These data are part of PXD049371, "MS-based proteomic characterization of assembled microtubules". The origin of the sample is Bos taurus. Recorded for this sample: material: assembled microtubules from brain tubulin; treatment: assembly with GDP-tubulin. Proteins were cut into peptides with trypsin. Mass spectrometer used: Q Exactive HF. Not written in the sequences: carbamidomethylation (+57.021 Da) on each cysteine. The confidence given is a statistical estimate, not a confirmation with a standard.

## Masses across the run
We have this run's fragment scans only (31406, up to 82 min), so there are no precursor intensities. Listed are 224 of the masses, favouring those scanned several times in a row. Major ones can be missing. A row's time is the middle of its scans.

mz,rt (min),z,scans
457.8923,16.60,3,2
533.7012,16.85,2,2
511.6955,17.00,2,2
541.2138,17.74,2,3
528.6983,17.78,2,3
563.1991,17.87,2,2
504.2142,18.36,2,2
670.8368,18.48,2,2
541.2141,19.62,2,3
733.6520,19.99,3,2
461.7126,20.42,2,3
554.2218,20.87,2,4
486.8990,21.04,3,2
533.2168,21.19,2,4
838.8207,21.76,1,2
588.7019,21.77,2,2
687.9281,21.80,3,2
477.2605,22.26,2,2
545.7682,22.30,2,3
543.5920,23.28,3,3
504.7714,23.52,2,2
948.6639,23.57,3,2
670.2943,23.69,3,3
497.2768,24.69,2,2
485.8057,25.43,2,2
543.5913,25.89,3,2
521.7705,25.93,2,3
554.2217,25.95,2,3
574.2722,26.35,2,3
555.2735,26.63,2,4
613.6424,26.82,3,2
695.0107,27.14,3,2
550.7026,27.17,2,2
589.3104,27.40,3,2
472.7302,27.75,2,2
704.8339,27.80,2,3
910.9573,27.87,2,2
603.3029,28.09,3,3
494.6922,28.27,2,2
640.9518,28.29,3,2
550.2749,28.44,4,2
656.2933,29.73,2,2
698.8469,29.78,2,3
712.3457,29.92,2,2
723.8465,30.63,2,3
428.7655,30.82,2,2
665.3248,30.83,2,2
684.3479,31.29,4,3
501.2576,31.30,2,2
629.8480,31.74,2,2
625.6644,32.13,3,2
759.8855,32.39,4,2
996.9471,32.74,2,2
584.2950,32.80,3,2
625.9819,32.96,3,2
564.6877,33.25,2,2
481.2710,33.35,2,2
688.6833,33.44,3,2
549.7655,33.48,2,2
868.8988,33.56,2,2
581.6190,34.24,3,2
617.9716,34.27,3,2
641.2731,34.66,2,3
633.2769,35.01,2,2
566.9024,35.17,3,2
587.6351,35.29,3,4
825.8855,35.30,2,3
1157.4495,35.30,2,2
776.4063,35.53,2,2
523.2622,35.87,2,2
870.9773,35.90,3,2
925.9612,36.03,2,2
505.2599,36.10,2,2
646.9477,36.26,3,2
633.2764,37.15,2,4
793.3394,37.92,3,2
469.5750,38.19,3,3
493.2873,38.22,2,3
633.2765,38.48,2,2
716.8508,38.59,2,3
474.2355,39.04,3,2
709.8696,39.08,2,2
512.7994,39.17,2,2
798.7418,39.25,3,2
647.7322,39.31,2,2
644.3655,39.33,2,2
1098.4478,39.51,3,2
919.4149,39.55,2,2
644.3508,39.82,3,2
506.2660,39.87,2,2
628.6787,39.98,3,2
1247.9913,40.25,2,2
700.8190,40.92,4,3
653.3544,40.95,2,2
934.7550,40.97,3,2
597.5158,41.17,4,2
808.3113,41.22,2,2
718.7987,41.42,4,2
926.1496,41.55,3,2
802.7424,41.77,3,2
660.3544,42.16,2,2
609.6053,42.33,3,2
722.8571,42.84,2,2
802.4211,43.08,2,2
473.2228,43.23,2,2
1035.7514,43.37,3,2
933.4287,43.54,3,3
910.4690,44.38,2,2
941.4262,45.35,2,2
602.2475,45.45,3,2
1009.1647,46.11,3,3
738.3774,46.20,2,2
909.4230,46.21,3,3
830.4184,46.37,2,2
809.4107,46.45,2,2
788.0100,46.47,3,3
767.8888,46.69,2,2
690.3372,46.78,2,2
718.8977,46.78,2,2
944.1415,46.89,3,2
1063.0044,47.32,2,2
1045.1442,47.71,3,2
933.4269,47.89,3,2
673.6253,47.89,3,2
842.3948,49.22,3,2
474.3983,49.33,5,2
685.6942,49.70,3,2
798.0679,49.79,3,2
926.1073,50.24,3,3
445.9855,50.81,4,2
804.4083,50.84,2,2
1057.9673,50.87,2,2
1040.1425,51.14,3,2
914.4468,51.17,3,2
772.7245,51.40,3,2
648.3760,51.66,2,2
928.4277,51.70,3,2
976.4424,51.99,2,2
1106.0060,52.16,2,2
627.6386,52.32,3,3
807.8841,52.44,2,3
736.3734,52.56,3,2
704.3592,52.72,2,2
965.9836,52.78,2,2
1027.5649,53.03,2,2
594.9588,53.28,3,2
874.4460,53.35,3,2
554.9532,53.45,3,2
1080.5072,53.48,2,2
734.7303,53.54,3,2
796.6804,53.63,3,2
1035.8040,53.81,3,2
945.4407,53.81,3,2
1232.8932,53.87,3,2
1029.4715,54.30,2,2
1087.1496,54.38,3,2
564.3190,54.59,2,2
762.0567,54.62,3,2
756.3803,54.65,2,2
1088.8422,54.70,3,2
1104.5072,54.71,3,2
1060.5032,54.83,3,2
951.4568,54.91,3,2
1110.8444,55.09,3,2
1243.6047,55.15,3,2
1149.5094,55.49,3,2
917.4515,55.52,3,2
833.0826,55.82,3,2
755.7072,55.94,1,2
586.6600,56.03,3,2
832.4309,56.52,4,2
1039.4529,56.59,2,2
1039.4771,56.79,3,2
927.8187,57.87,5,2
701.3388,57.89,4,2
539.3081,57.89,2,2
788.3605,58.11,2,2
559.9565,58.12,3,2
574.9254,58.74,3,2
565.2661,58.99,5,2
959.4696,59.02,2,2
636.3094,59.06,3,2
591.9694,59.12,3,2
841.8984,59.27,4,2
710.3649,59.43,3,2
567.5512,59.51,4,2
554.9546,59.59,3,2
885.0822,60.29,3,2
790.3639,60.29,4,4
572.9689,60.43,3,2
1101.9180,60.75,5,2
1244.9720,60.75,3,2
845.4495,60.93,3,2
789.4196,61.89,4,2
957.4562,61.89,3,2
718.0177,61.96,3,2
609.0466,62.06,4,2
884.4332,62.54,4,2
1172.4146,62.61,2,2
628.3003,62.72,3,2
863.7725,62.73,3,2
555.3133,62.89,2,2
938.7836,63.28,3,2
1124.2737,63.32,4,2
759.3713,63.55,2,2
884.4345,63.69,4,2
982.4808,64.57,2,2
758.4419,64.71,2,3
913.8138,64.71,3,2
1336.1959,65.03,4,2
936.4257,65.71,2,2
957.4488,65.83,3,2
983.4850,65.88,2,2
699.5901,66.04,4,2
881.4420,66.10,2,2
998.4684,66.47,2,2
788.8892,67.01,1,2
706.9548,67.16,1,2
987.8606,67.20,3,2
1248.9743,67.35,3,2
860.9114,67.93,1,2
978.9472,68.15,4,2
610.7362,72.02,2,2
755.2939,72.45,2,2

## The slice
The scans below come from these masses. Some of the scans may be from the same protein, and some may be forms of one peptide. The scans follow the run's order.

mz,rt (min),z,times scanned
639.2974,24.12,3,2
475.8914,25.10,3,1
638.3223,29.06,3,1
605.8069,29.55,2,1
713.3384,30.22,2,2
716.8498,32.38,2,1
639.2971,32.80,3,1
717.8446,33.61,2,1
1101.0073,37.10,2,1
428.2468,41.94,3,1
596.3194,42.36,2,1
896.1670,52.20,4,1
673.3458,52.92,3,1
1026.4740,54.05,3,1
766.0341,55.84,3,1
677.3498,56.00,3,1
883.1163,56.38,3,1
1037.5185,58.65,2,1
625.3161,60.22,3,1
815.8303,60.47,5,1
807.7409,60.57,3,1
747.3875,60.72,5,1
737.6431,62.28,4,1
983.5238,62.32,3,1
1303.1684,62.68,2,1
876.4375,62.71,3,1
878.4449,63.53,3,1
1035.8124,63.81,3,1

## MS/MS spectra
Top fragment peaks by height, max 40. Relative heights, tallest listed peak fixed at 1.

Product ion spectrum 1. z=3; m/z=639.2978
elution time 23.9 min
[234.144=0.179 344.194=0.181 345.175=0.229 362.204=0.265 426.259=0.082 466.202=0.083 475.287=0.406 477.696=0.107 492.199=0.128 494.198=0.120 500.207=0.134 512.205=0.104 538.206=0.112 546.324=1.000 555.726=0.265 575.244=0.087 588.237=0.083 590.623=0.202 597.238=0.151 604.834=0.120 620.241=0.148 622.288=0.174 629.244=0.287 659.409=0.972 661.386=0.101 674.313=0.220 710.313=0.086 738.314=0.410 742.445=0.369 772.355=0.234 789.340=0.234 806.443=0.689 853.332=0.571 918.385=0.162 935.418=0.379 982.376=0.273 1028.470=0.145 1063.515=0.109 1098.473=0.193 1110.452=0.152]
Possible identities:
1) MSM[+31.9898]KEVDEQM[+15.9949]LAIQSK (prob. 55%)
2) M[+31.9898]SMKEVDEQM[+15.9949]LAIQSK (prob. 30%)
3) another sequence or form (prob. 15%)
The site of the modification is ambiguous.
Peak labels (best match): 234.144 y2 | 344.194 y3-H2O | 345.175 y3-NH3 | 362.204 y3 | 475.287 y4 | 492.199 b4-H2O | 546.324 y5 | 555.726 b9 2+ | 620.241 b10-H2O 2+ | 629.244 b10 2+ | 659.409 y6 | 738.314 b6 | 742.445 y7-CH4SO | 806.443 y7 | 982.376 b8 | 1110.452 b9

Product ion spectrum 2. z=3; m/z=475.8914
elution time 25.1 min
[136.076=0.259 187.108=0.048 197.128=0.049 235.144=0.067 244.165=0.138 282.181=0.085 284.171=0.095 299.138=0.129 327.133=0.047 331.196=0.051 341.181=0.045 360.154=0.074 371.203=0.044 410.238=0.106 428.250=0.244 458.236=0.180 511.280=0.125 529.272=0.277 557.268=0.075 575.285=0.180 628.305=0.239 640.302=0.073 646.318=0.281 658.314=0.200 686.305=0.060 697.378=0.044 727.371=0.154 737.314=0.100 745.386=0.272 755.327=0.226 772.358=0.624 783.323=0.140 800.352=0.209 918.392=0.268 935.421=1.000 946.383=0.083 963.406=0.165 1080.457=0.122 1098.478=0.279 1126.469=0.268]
Possible identities:
1) [+27.9949]-ISVYYNEASSHK (prob. 60%)
2) IS[+27.9949]VYYNEASSHK (prob. 20%)
3) another sequence or form (prob. 20%)
The site of the modification is ambiguous.
Peak labels (best match): 136.076 immonium Y | 187.108 int. SV | 284.171 y2 | 299.138 int. YY-CO | 327.133 int. YY | 371.203 y3 | 458.236 y4 | 529.272 y5 | 640.302 y6-H2O | 658.314 y6 | 755.327 y7-NH3 | 772.358 y7 | 918.392 y8-NH3 | 935.421 y8 | 1098.478 y9

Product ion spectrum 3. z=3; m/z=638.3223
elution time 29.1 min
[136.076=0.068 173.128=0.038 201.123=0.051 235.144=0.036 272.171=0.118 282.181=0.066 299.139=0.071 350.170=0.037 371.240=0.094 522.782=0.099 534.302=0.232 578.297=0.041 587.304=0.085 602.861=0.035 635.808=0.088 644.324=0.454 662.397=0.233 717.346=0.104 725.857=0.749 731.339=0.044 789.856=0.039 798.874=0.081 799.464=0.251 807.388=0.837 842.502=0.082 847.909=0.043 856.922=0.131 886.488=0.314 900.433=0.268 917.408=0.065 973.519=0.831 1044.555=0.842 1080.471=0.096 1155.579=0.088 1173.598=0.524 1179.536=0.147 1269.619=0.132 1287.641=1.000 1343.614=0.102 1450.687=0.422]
Possible identities:
1) ISVYYNEASSHKYVPR (prob. 99%)
Peak labels: 136.076 immonium Y | 173.128 a2 | 201.123 b2 | 272.171 y2 | 282.181 b3-H2O | 350.170 int. SVY | 371.240 y3 | 522.782 y9 2+ | 534.302 y4 | 578.297 y10-H2O 2+ | 587.304 y10 2+ | 635.808 y11-NH3 2+ | 644.324 y11 2+ | 662.397 y5 | 717.346 y12-NH3 2+ | 725.857 y12 2+ | 798.874 y13-NH3 2+ | 799.464 y6 | 807.388 y13 2+ | 847.909 y14-H2O 2+ | 856.922 y14 2+ | 886.488 y7 | 900.433 y15 2+ | 973.519 y8 | 1044.555 y9 | 1155.579 y10-H2O | 1173.598 y10 | 1287.641 y11

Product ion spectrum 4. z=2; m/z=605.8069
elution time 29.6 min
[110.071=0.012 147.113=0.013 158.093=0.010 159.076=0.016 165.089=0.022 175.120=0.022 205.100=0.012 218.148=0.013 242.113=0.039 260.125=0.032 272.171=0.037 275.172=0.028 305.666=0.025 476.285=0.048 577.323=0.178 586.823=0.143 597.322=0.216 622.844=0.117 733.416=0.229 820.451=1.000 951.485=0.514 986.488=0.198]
Possible identities:
1) SATMSGVTTSLR (prob. 99%)
Peak labels: 158.093 y1-NH3 | 159.076 b2 | 175.120 y1 | 242.113 b3-H2O | 260.125 b3 | 476.285 y4 | 577.323 y5 | 733.416 y7 | 820.451 y8 | 951.485 y9

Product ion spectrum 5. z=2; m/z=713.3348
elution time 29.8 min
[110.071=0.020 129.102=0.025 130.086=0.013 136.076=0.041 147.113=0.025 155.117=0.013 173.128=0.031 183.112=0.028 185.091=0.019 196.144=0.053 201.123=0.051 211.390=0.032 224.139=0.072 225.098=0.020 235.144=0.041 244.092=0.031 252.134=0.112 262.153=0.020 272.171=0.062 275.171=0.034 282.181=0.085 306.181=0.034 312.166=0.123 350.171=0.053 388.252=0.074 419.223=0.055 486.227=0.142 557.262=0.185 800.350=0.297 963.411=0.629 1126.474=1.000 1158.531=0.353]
Possible identities:
1) ISVYYNEASS[+27.9949]HK (prob. 30%)
2) ISVYYNEAS[+27.9949]SHK (prob. 30%)
3) ISVYYNEASSHK[+27.9949] (prob. 5%)
4) another sequence or form (prob. 35%)
The site of the modification is ambiguous.
Peak labels (best match): 110.071 immonium H | 129.102 y1-H2O | 130.086 y1-NH3 | 136.076 immonium Y | 147.113 y1 | 173.128 a2 | 183.112 b2-H2O | 201.123 b2 | 244.092 int. NE | 282.181 b3-H2O | 350.171 int. SVY | 486.227 y4 | 557.262 y5 | 800.350 y7 | 963.411 y8 | 1126.474 y9

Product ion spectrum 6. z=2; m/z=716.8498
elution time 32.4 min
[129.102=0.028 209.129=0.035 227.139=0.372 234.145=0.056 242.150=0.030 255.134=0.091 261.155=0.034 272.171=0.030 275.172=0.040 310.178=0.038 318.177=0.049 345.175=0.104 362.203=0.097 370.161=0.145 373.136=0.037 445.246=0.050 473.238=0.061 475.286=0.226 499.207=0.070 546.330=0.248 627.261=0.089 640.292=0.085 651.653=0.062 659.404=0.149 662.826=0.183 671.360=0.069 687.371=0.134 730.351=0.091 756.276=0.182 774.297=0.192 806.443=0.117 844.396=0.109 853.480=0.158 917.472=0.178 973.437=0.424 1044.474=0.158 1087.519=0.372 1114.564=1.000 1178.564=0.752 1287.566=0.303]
Possible identities:
1) [+26.0157]-EVDEQM[+15.9949]LAIQSK (prob. 90%)
Peak labels: 129.102 y1-H2O | 227.139 a2 | 234.145 y2 | 242.150 int. IQ | 255.134 b2 | 345.175 y3-NH3 | 362.203 y3 | 370.161 b3 | 373.136 int. DEQ | 445.246 int. M[+15.9949]LAI | 475.286 y4 | 499.207 b4 | 546.330 y5 | 627.261 b5 | 659.404 y6 | 774.297 b6 | 806.443 y7 | 917.472 y8-NH3 | 1178.564 y10

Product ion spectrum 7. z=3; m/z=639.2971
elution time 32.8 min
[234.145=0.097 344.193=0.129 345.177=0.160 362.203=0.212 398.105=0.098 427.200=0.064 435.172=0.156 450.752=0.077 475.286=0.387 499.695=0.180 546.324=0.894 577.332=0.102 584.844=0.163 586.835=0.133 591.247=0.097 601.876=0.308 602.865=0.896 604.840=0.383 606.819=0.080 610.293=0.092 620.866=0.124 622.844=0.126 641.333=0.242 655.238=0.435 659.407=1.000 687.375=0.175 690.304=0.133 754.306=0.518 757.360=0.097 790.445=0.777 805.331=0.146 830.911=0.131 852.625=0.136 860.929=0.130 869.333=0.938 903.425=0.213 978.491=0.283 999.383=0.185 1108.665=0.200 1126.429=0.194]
Relative to scan 6, this peptide measures about 483.18 Da heavier. The peaks in common include that scan's y2, y3, y4, y5 and y6.
Possible identities:
1) M[+31.9898]SM[+15.9949]KEVDEQMLAIQSK (prob. 85%)
2) another sequence or form (prob. 15%)
Peak labels: 234.145 y2 | 344.193 y3-H2O | 345.177 y3-NH3 | 362.203 y3 | 398.105 b3 | 435.172 b7 2+ | 450.752 y8-H2O 2+ | 475.286 y4 | 499.695 b8 2+ | 546.324 y5 | 655.238 b5 | 659.407 y6 | 754.306 b6 | 790.445 y7 | 869.333 b7 | 1126.429 b9

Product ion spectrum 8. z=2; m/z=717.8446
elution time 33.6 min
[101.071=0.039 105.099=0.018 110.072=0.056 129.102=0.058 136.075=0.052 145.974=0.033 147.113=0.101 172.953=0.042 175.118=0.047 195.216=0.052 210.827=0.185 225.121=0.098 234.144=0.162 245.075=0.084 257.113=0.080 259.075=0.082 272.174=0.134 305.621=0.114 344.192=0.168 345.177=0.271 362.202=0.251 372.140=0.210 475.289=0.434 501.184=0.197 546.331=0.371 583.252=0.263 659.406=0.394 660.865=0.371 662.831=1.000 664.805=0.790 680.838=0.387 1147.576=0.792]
Relative to scan 6, this peptide measures about 1.99 Da heavier. Recurring here: scan 6's y2, y3, y4, y5 and y6. Shifted by that mass: scan 6's b4 to 501.184.
Possible identities:
1) [+27.9949]-EVDEQM[+15.9949]LAIQSK (prob. 90%)
Peak labels: 101.071 immonium Q | 129.102 y1-H2O | 147.113 y1 | 234.144 y2 | 257.113 b2 | 344.192 y3-H2O | 345.177 y3-NH3 | 362.202 y3 | 372.140 b3 | 475.289 y4 | 501.184 b4 | 546.331 y5 | 659.406 y6

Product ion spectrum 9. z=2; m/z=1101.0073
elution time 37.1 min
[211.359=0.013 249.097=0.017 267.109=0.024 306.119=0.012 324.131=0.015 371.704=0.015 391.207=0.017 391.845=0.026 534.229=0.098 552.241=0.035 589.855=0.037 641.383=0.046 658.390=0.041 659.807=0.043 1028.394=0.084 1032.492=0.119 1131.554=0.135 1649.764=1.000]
Possible identities:
1) EHGIDPSGNYVGDSDLQLER (prob. 90%)
Peak labels: 249.097 b2-H2O | 267.109 b2 | 306.119 b3-H2O | 324.131 b3 | 534.229 b5-H2O | 552.241 b5 | 658.390 y5 | 1032.492 y9 | 1131.554 y10 | 1649.764 y15

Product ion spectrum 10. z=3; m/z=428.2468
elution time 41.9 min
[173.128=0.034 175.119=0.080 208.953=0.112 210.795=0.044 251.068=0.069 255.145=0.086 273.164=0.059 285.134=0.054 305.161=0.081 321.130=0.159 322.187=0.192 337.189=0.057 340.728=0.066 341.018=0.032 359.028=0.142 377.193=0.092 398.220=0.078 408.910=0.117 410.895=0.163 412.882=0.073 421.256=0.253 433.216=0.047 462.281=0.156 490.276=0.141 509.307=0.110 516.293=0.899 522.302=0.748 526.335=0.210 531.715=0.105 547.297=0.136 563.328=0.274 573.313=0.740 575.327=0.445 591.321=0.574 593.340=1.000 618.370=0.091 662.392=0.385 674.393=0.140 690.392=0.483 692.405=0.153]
Possible identities:
1) GRYLTVATVFR (prob. 99%)
Peak labels: 175.119 y1 | 305.161 y2-NH3 | 322.187 y2 | 337.189 b6-NH3 2+ | 377.193 b3 | 421.256 y3 | 462.281 a4 | 490.276 b4 | 522.302 y4 | 563.328 a5 | 573.313 b5-H2O | 575.327 y5-H2O | 591.321 b5 | 593.340 y5 | 674.393 y6-H2O | 690.392 b6 | 692.405 y6

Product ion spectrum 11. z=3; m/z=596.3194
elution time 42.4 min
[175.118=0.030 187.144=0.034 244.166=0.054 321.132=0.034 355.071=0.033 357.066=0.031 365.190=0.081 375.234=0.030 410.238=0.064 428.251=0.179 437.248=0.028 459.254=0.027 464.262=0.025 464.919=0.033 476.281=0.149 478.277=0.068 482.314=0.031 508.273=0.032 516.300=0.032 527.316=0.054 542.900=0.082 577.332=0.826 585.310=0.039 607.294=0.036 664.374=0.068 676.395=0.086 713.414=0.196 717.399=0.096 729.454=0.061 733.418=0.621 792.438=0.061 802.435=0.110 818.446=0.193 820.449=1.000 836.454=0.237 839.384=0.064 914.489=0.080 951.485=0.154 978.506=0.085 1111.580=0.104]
Against scan 4, the neutral mass is about 576.34 Da heavier. The peaks in common include scan 4's y1, y4, y5, y7, y8 and y9. Moved by the same mass: that scan's b3 to 836.454 (b8 here).
Possible identities:
1) LNHLVSATMSGVTTSLR (prob. 99%)
Peak labels: 175.118 y1 | 365.190 b3 | 375.234 y3 | 437.248 int. HLVS | 459.254 y4-NH3 | 464.262 int. NHLV | 476.281 y4 | 478.277 b4 | 577.332 y5 | 664.374 b6 | 676.395 y6 | 717.399 b7-H2O | 733.418 y7 | 802.435 y8-H2O | 818.446 b8-H2O | 820.449 y8 | 836.454 b8 | 951.485 y9

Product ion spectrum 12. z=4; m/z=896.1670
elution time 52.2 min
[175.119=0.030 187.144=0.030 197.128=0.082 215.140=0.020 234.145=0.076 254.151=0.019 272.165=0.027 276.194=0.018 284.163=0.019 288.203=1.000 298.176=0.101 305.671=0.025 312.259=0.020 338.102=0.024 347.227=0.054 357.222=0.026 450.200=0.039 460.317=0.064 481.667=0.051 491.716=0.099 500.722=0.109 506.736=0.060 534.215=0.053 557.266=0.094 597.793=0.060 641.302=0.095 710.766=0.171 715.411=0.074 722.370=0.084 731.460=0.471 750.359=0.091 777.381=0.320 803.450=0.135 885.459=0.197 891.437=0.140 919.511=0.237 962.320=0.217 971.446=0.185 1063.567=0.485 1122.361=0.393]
Possible identities:
1) [+26.0157]-KECENCDCLQGFQLTHSLGGGTGSGMGTLLISK (prob. 40%)
2) another sequence or form (prob. 60%)
Peak labels: 187.144 int. LT-CO | 197.128 int. LT-H2O | 215.140 int. LT | 234.145 y2 | 284.163 b2 | 347.227 y3 | 460.317 y4 | 481.667 b7 2+ | 710.766 b11 2+ | 731.460 y7 | 919.511 y9 | 962.320 b7 | 1063.567 y11 | 1122.361 b8

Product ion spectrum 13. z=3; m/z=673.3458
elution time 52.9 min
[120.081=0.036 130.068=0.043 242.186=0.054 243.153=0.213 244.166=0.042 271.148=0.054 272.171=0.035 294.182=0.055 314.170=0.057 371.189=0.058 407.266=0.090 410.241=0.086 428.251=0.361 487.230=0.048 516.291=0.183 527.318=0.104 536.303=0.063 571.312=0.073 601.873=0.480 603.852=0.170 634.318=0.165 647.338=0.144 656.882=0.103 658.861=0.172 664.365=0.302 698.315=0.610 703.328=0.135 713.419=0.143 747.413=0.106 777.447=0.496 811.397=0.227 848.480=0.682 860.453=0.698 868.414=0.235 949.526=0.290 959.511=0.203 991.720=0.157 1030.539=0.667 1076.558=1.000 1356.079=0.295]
Possible identities:
1) KM[+15.9949]SSTFIGNSTAIQELFK (prob. 99%)
Peak labels: 120.081 immonium F | 294.182 y2 | 371.189 int. IQE | 407.266 y3 | 536.303 y4 | 634.318 b6-CH4SO | 647.338 y5-NH3 | 664.365 y5 | 698.315 b6 | 777.447 y6 | 811.397 b7 | 848.480 y7 | 868.414 b8 | 949.526 y8

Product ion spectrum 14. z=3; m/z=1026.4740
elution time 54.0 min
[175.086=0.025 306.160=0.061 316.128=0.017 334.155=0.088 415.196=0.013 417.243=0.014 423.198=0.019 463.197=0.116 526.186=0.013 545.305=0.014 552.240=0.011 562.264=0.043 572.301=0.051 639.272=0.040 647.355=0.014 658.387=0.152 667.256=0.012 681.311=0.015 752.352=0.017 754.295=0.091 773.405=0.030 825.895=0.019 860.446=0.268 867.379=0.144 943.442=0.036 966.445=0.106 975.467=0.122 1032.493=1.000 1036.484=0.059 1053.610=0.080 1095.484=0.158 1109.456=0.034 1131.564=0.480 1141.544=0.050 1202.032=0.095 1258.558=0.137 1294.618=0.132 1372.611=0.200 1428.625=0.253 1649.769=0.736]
Against scan 9, this peptide measures about 876.40 Da heavier. Recurring here: scan 9's y5, y9, y10 and y15. Moved by the same mass: that scan's b5 to 1428.625 (b12 here).
Possible identities:
1) FWEVISDEHGIDPSGNYVGDSDLQLER (prob. 99%)
Peak labels: 306.160 a2 | 316.128 int. WE | 334.155 b2 | 415.196 int. WEV | 417.243 y3 | 423.198 int. HGID | 463.197 b3 | 545.305 y4 | 562.264 b4 | 658.387 y5 | 773.405 y6 | 860.446 y7 | 975.467 y8 | 1032.493 y9 | 1036.484 y19 2+ | 1131.564 y10 | 1202.032 y22 2+ | 1258.558 y23 2+ | 1294.618 y11 | 1372.611 y25 2+ | 1428.625 b12 | 1649.769 y15

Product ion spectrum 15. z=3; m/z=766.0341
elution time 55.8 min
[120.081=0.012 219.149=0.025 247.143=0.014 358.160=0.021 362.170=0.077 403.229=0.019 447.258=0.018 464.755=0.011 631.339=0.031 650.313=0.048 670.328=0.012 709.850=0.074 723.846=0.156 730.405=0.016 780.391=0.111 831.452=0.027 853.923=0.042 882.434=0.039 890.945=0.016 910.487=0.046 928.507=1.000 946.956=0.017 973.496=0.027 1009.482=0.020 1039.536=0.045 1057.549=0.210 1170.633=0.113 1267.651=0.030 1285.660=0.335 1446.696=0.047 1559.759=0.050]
Possible identities:
1) SGAFGHLFRPDNFIFGQSGAGN (prob. 90%)
Peak labels: 120.081 immonium F | 650.313 b12 2+ | 670.328 b7 | 723.846 b13 2+ | 780.391 b14 2+ | 853.923 b15 2+ | 882.434 b16 2+ | 973.496 b9 | 1009.482 b19-H2O 2+ | 1446.696 b13 | 1559.759 b14

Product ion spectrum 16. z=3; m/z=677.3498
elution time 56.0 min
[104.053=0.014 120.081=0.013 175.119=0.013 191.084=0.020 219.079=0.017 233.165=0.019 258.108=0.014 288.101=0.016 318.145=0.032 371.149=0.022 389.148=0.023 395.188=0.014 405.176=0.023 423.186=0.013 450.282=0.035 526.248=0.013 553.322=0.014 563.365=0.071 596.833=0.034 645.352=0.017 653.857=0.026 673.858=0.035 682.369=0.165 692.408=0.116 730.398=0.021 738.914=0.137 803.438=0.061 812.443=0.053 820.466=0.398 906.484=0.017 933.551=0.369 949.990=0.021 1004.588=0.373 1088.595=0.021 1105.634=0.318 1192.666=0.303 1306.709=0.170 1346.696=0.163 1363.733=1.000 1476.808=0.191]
Possible identities:
1) MSSTFIGNSTAIQELFKR (prob. 99%)
Peak labels: 104.053 immonium M | 120.081 immonium F | 175.119 y1 | 191.084 a2 | 219.079 b2 | 258.108 int. QE | 288.101 b3-H2O | 389.148 b4-H2O | 423.186 int. SSTF | 450.282 y3 | 553.322 y9 2+ | 563.365 y4 | 596.833 y10 2+ | 653.857 y11 2+ | 673.858 y12-NH3 2+ | 682.369 y12 2+ | 692.408 y5 | 730.398 y13-NH3 2+ | 738.914 y13 2+ | 803.438 y6-NH3 | 812.443 y14 2+ | 820.466 y6 | 906.484 y16 2+ | 933.551 y7 | 1004.588 y8 | 1105.634 y9 | 1192.666 y10 | 1306.709 y11 | 1346.696 y12-NH3 | 1363.733 y12 | 1476.808 y13

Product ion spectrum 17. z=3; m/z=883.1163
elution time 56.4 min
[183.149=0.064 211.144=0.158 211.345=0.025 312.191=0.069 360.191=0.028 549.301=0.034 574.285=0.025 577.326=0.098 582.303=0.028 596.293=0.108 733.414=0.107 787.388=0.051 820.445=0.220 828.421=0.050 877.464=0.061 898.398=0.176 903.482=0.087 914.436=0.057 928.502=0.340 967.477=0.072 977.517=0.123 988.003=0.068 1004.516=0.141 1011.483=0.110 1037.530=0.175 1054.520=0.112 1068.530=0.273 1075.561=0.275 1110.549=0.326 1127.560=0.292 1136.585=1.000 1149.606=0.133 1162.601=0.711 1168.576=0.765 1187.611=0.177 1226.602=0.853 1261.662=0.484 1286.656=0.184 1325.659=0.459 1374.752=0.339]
Possible identities:
1) [+26.0157]-LATPTYGDLNHLVSATM[+15.9949]SGVTTSLR (prob. 35%)
2) another sequence or form (prob. 65%)
Peak labels: 183.149 a2 | 211.144 b2 | 312.191 b3 | 577.326 y5 | 596.293 b11-H2O 2+ | 733.414 y7 | 820.445 y8 | 903.482 y9-CH4SO | 914.436 b17 2+ | 967.477 y9 | 988.003 y19 2+ | 1054.520 b10-H2O | 1068.530 y10 | 1075.561 y11-CH4SO | 1162.601 y12-CH4SO | 1168.576 y22 2+ | 1226.602 y12 | 1261.662 y13-CH4SO | 1325.659 y13 | 1374.752 y14-CH4SO

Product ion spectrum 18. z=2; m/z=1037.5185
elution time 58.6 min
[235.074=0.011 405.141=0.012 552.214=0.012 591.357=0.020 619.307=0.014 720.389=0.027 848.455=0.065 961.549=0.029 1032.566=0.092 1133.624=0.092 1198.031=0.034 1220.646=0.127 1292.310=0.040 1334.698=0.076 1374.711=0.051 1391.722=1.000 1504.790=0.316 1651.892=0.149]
Possible identities:
1) M[+15.9949]SSTFIGNSTAIQELFK[+27.9949]R (prob. 90%)
Peak labels: 235.074 b2 | 405.141 b4-H2O | 552.214 b5-H2O | 591.357 y4 | 619.307 b6-CH4SO | 720.389 y5 | 848.455 y6 | 961.549 y7 | 1032.566 y8 | 1133.624 y9 | 1220.646 y10 | 1334.698 y11 | 1374.711 y12-NH3 | 1391.722 y12 | 1504.790 y13 | 1651.892 y14

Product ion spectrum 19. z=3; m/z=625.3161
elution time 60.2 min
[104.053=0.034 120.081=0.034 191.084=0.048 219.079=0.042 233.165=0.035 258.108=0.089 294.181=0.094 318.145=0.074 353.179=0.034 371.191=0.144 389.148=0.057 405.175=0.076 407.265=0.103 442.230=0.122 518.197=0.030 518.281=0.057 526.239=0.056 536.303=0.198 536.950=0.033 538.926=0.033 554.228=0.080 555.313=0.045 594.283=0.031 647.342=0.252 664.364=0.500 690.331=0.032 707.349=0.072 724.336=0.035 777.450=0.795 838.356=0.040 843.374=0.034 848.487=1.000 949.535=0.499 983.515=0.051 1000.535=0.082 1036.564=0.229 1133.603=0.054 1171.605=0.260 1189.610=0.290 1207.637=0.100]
Compared with scan 16, this peptide measures about 156.10 Da lighter. Shared peaks include scan 16's b2. Shifted by that mass: that scan's y3 to 294.181 (y2 here), y4 to 407.265 (y3 here), y5 to 536.303 (y4 here), y6 to 664.364 (y5 here), y7 to 777.450 (y6 here).
Possible identities:
1) MSSTFIGNSTAIQELFK (prob. 98%)
Peak labels: 104.053 immonium M | 120.081 immonium F | 191.084 a2 | 219.079 b2 | 258.108 int. QE | 294.181 y2 | 353.179 int. IQE-H2O | 371.191 int. IQE | 389.148 b4-H2O | 407.265 y3 | 442.230 int. AIQE | 536.303 y4 | 554.228 b5 | 647.342 y5-NH3 | 664.364 y5 | 724.336 b7 | 777.450 y6 | 848.487 y7 | 949.535 y8 | 1036.564 y9 | 1189.610 y11-H2O | 1207.637 y11

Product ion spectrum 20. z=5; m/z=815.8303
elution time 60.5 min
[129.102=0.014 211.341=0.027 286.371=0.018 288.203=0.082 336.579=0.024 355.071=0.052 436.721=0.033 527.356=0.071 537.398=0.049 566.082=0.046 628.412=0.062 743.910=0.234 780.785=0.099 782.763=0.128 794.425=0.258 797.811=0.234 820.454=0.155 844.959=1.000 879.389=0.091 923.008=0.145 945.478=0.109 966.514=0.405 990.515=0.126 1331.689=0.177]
Possible identities:
1) TLKLATPTYGDLNHLVSATM[+15.9949]SGVTTSLRFPGQLNADLR (prob. 60%)
2) another sequence or form (prob. 40%)
Peak labels: 288.203 y2 | 527.356 b5 | 628.412 b6 | 743.910 y13 2+ | 794.425 y14 2+ | 844.959 y15 2+ | 923.008 y17 2+ | 966.514 y18 2+ | 990.515 b19-NH3 2+

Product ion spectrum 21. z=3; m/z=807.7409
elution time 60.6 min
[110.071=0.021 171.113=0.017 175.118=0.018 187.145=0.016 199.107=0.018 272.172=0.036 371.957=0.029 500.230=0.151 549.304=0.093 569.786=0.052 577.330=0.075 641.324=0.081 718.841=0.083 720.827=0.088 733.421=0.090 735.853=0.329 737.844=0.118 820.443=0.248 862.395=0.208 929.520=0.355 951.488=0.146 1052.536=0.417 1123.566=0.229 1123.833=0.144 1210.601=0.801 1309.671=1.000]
Compared with scan 11, this peptide measures about 634.26 Da heavier. Recurring here: that scan's y1, y5, y7, y8 and y9.
Possible identities:
1) TPTYGDLNHLVSATMSGVTTSLR (prob. 99%)
Peak labels: 110.071 immonium H | 171.113 a2 | 175.118 y1 | 199.107 b2 | 500.230 b9 2+ | 577.330 y5 | 733.421 y7 | 735.853 b14 2+ | 820.443 y8 | 862.395 b8 | 951.488 y9 | 1052.536 y10 | 1123.566 y11 | 1210.601 y12 | 1309.671 y13

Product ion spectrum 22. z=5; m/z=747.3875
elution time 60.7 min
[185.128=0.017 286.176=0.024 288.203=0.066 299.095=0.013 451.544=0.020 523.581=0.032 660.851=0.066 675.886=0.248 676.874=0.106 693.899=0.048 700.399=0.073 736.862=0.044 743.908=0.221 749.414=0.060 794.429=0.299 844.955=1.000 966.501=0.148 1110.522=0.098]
Possible identities:
1) LATPTYGDLNHLVSATM[+15.9949]SGVTTSLRFPGQLNADLR (prob. 60%)
2) another sequence or form (prob. 40%)
Peak labels: 185.128 b2 | 286.176 b3 | 288.203 y2 | 700.399 y12 2+ | 743.908 y13 2+ | 794.429 y14 2+ | 844.955 y15 2+

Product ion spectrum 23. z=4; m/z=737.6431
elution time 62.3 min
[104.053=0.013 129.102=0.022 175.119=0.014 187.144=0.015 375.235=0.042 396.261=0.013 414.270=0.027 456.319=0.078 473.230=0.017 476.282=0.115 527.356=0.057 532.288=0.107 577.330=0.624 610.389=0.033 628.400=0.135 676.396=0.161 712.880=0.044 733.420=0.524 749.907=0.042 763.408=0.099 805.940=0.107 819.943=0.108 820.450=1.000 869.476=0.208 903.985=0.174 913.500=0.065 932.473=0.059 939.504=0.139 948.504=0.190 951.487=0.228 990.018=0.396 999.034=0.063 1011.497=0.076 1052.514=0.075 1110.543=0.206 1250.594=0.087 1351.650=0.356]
Compared with scan 21, the neutral mass is about 526.34 Da heavier. Shared peaks include that scan's y1, y5, y7, y8 and y9. Moved by the same mass, divided by the ion's charge: scan 21's b9 2+ to 763.408 (b14 2+ here), b14 2+ to 999.034 (b19 2+ here).
Possible identities:
1) TLKLATPTYGDLNHLVSATMSGVTTSLR (prob. 99%)
Peak labels: 104.053 immonium M | 175.119 y1 | 187.144 a2 | 375.235 y3 | 414.270 int. KLAT | 456.319 b4 | 476.282 y4 | 527.356 b5 | 577.330 y5 | 610.389 b6-H2O | 628.400 b6 | 676.396 y6 | 733.420 y7 | 763.408 b14 2+ | 819.943 b15 2+ | 820.450 y8 | 869.476 b16 2+ | 903.985 b17-H2O 2+ | 939.504 b18-H2O 2+ | 948.504 b18 2+ | 951.487 y9 | 990.018 b19-H2O 2+ | 999.034 b19 2+ | 1052.514 y20-H2O 2+

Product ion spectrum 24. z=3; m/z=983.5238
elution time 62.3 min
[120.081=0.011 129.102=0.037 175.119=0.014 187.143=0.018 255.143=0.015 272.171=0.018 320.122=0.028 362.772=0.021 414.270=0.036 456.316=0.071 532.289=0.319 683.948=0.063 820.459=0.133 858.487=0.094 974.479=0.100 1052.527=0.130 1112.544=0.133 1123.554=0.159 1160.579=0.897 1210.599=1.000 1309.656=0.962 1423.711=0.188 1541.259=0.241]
Possible identities:
1) TLKLATPTYGDLNHLVSATMSGVTTSLR with an M+1 precursor (prob. 90%)
Peak labels: 175.119 y1 | 187.143 a2 | 414.270 int. KLAT | 456.316 b4 | 820.459 y8 | 1052.527 y10 | 1160.579 y22 2+ | 1210.599 y12 | 1309.656 y13

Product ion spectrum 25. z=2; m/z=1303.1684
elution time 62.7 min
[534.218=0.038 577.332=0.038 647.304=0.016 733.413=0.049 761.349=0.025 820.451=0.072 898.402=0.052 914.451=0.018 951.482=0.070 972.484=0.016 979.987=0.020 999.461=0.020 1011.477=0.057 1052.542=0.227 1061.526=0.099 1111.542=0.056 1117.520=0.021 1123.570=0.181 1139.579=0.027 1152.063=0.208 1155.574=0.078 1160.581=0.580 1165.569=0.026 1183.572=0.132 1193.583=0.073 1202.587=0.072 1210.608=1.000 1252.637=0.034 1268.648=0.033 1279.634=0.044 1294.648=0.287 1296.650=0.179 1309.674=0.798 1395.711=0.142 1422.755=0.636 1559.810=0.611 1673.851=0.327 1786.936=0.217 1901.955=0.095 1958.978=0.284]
Compared with scan 21, this peptide measures about 184.12 Da heavier. Recurring here: that scan's y5, y7, y8, y9, y10, y11, y12 and y13.
Possible identities:
1) LATPTYGDLNHLVSATMSGVTTSLR (prob. 99%)
Peak labels: 534.218 int. PTYGD | 577.332 y5 | 647.304 int. PTYGDL | 733.413 y7 | 820.451 y8 | 914.451 b9-H2O | 951.482 y9 | 979.987 y19 2+ | 1052.542 y10 | 1061.526 y20 2+ | 1123.570 y11 | 1152.063 y22-NH3 2+ | 1155.574 a11 | 1160.581 y22 2+ | 1165.569 b11-H2O | 1183.572 b11 | 1193.583 y12-NH3 | 1202.587 y23-NH3 2+ | 1210.608 y12 | 1268.648 a12 | 1279.634 b12-NH3 | 1294.648 precursor-NH3 2+ | 1296.650 b12 | 1309.674 y13 | 1395.711 b13 | 1422.755 y14 | 1559.810 y15 | 1673.851 y16 | 1786.936 y17 | 1901.955 y18 | 1958.978 y19

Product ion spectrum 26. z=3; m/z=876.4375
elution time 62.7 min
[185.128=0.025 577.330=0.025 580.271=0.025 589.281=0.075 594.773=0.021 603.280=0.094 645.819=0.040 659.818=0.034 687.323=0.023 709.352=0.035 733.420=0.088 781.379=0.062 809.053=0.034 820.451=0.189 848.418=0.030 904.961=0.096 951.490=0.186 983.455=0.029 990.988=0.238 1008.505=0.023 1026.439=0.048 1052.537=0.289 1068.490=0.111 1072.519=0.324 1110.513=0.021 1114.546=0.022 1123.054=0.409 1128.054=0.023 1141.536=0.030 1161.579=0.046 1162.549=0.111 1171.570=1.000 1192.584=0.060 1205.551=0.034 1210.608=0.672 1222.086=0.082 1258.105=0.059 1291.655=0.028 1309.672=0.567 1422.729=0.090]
Possible identities: not identified

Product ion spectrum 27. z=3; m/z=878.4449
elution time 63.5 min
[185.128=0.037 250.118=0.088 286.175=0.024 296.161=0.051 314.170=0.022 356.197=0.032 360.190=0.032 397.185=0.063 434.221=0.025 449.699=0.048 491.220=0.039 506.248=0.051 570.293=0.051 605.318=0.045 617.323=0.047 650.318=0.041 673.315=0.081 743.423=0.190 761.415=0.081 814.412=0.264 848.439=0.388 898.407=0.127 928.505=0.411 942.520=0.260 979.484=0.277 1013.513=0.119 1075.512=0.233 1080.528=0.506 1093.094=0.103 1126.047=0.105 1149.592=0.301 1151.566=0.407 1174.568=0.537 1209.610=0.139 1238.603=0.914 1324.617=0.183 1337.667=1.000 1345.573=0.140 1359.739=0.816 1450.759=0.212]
Possible identities:
1) LATPTYGDLNHLVSATMSGVTTS[+27.9949]LR (prob. 40%)
2) LATPTYGDLNHLVSATMSGVT[+27.9949]TSLR (prob. 25%)
3) LATPTYGDLNHLVSATMSGVTT[+27.9949]SLR (prob. 25%)
The site of the modification is ambiguous.
Peak labels (best match): 185.128 b2 | 286.175 b3 | 605.318 y5 | 761.415 y7 | 848.439 y8 | 979.484 y9 | 1075.512 y20 2+ | 1080.528 y10 | 1126.047 y21 2+ | 1151.566 y11 | 1174.568 y22 2+ | 1238.603 y12 | 1337.667 y13 | 1450.759 y14

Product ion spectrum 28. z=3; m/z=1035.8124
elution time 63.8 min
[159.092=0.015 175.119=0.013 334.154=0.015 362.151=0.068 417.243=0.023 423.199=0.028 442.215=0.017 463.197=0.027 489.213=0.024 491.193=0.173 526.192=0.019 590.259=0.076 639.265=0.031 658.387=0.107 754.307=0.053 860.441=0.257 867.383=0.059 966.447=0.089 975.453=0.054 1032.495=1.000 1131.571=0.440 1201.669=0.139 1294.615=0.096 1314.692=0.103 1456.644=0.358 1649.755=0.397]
Possible identities:
1) [+27.9949]-FWEVISDEHGIDPSGNYVGDSDLQLER (prob. 35%)
2) another sequence or form (prob. 65%)
Peak labels: 159.092 immonium W | 175.119 y1 | 334.154 a2 | 362.151 b2 | 417.243 y3 | 423.199 int. HGID | 463.197 a3 | 491.193 b3 | 590.259 b4 | 658.387 y5 | 860.441 y7 | 1032.495 y9 | 1131.571 y10 | 1294.615 y11 | 1456.644 b12 | 1649.755 y15

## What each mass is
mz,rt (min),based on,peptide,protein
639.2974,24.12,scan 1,MSM[+31.9898]KEVDEQM[+15.9949]LAIQSK (site uncertain),TUBB3
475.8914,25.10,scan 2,[+27.9949]-ISVYYNEASSHK (uncertain),"TUBB3, if the peptide is right"
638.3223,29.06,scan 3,ISVYYNEASSHKYVPR,TUBB3
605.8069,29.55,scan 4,SATMSGVTTSLR,TUBB3 (or a close relative)
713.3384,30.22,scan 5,ISVYYNEASS[+27.9949]HK (only a guess),"TUBB3, if the peptide is right"
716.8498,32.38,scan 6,[+26.0157]-EVDEQM[+15.9949]LAIQSK,TUBB3
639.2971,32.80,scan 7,M[+31.9898]SM[+15.9949]KEVDEQMLAIQSK,TUBB3
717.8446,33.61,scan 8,[+27.9949]-EVDEQM[+15.9949]LAIQSK,TUBB3
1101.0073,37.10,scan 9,EHGIDPSGNYVGDSDLQLER,TUBB3
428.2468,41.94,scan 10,GRYLTVATVFR,TUBB3
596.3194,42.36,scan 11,LNHLVSATMSGVTTSLR,TUBB3 (or a close relative)
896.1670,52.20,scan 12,[+26.0157]-KECENCDCLQGFQLTHSLGGGTGSGMGTLLISK (only a guess),"TUBB3, if the peptide is right"
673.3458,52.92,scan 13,KM[+15.9949]SSTFIGNSTAIQELFK,TUBB3
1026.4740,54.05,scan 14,FWEVISDEHGIDPSGNYVGDSDLQLER,TUBB3
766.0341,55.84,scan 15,SGAFGHLFRPDNFIFGQSGAGN,TUBB3
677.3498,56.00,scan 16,MSSTFIGNSTAIQELFKR,TUBB3
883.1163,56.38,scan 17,[+26.0157]-LATPTYGDLNHLVSATM[+15.9949]SGVTTSLR (only a guess),"TUBB3, if the peptide is right"
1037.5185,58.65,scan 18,M[+15.9949]SSTFIGNSTAIQELFK[+27.9949]R,TUBB3
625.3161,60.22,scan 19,MSSTFIGNSTAIQELFK,TUBB3
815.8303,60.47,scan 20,TLKLATPTYGDLNHLVSATM[+15.9949]SGVTTSLRFPGQLNADLR (uncertain),"TUBB3, if the peptide is right"
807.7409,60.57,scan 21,TPTYGDLNHLVSATMSGVTTSLR,TUBB3 (or a close relative)
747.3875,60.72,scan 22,LATPTYGDLNHLVSATM[+15.9949]SGVTTSLRFPGQLNADLR (uncertain),"TUBB3, if the peptide is right"
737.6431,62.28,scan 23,TLKLATPTYGDLNHLVSATMSGVTTSLR,TUBB3
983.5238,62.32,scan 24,TLKLATPTYGDLNHLVSATMSGVTTSLR with an M+1 precursor,TUBB3
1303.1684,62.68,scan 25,LATPTYGDLNHLVSATMSGVTTSLR,TUBB3
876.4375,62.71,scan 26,not assigned,-
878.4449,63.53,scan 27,LATPTYGDLNHLVSATMSGVTTS[+27.9949]LR (site uncertain),TUBB3
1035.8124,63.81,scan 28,[+27.9949]-FWEVISDEHGIDPSGNYVGDSDLQLER (only a guess),"TUBB3, if the peptide is right"

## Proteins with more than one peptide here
- Scans 1, 3, 4, 6, 7, 8, 9, 10, 11, 13, 14, 15, 16, 18, 19, 21, 23, 24, 25 and 27: 15 peptides of Tubulin beta-3 chain (TUBB3, Q2T9S0). These scans cover residues 20-62, 78-99, 214-241, 308-318, 321-336 and 362-380 of its 450 residues. 3 of the peptides could also come from a close relative. Scans 2, 5, 12, 17, 20, 22 and 28 may belong here too.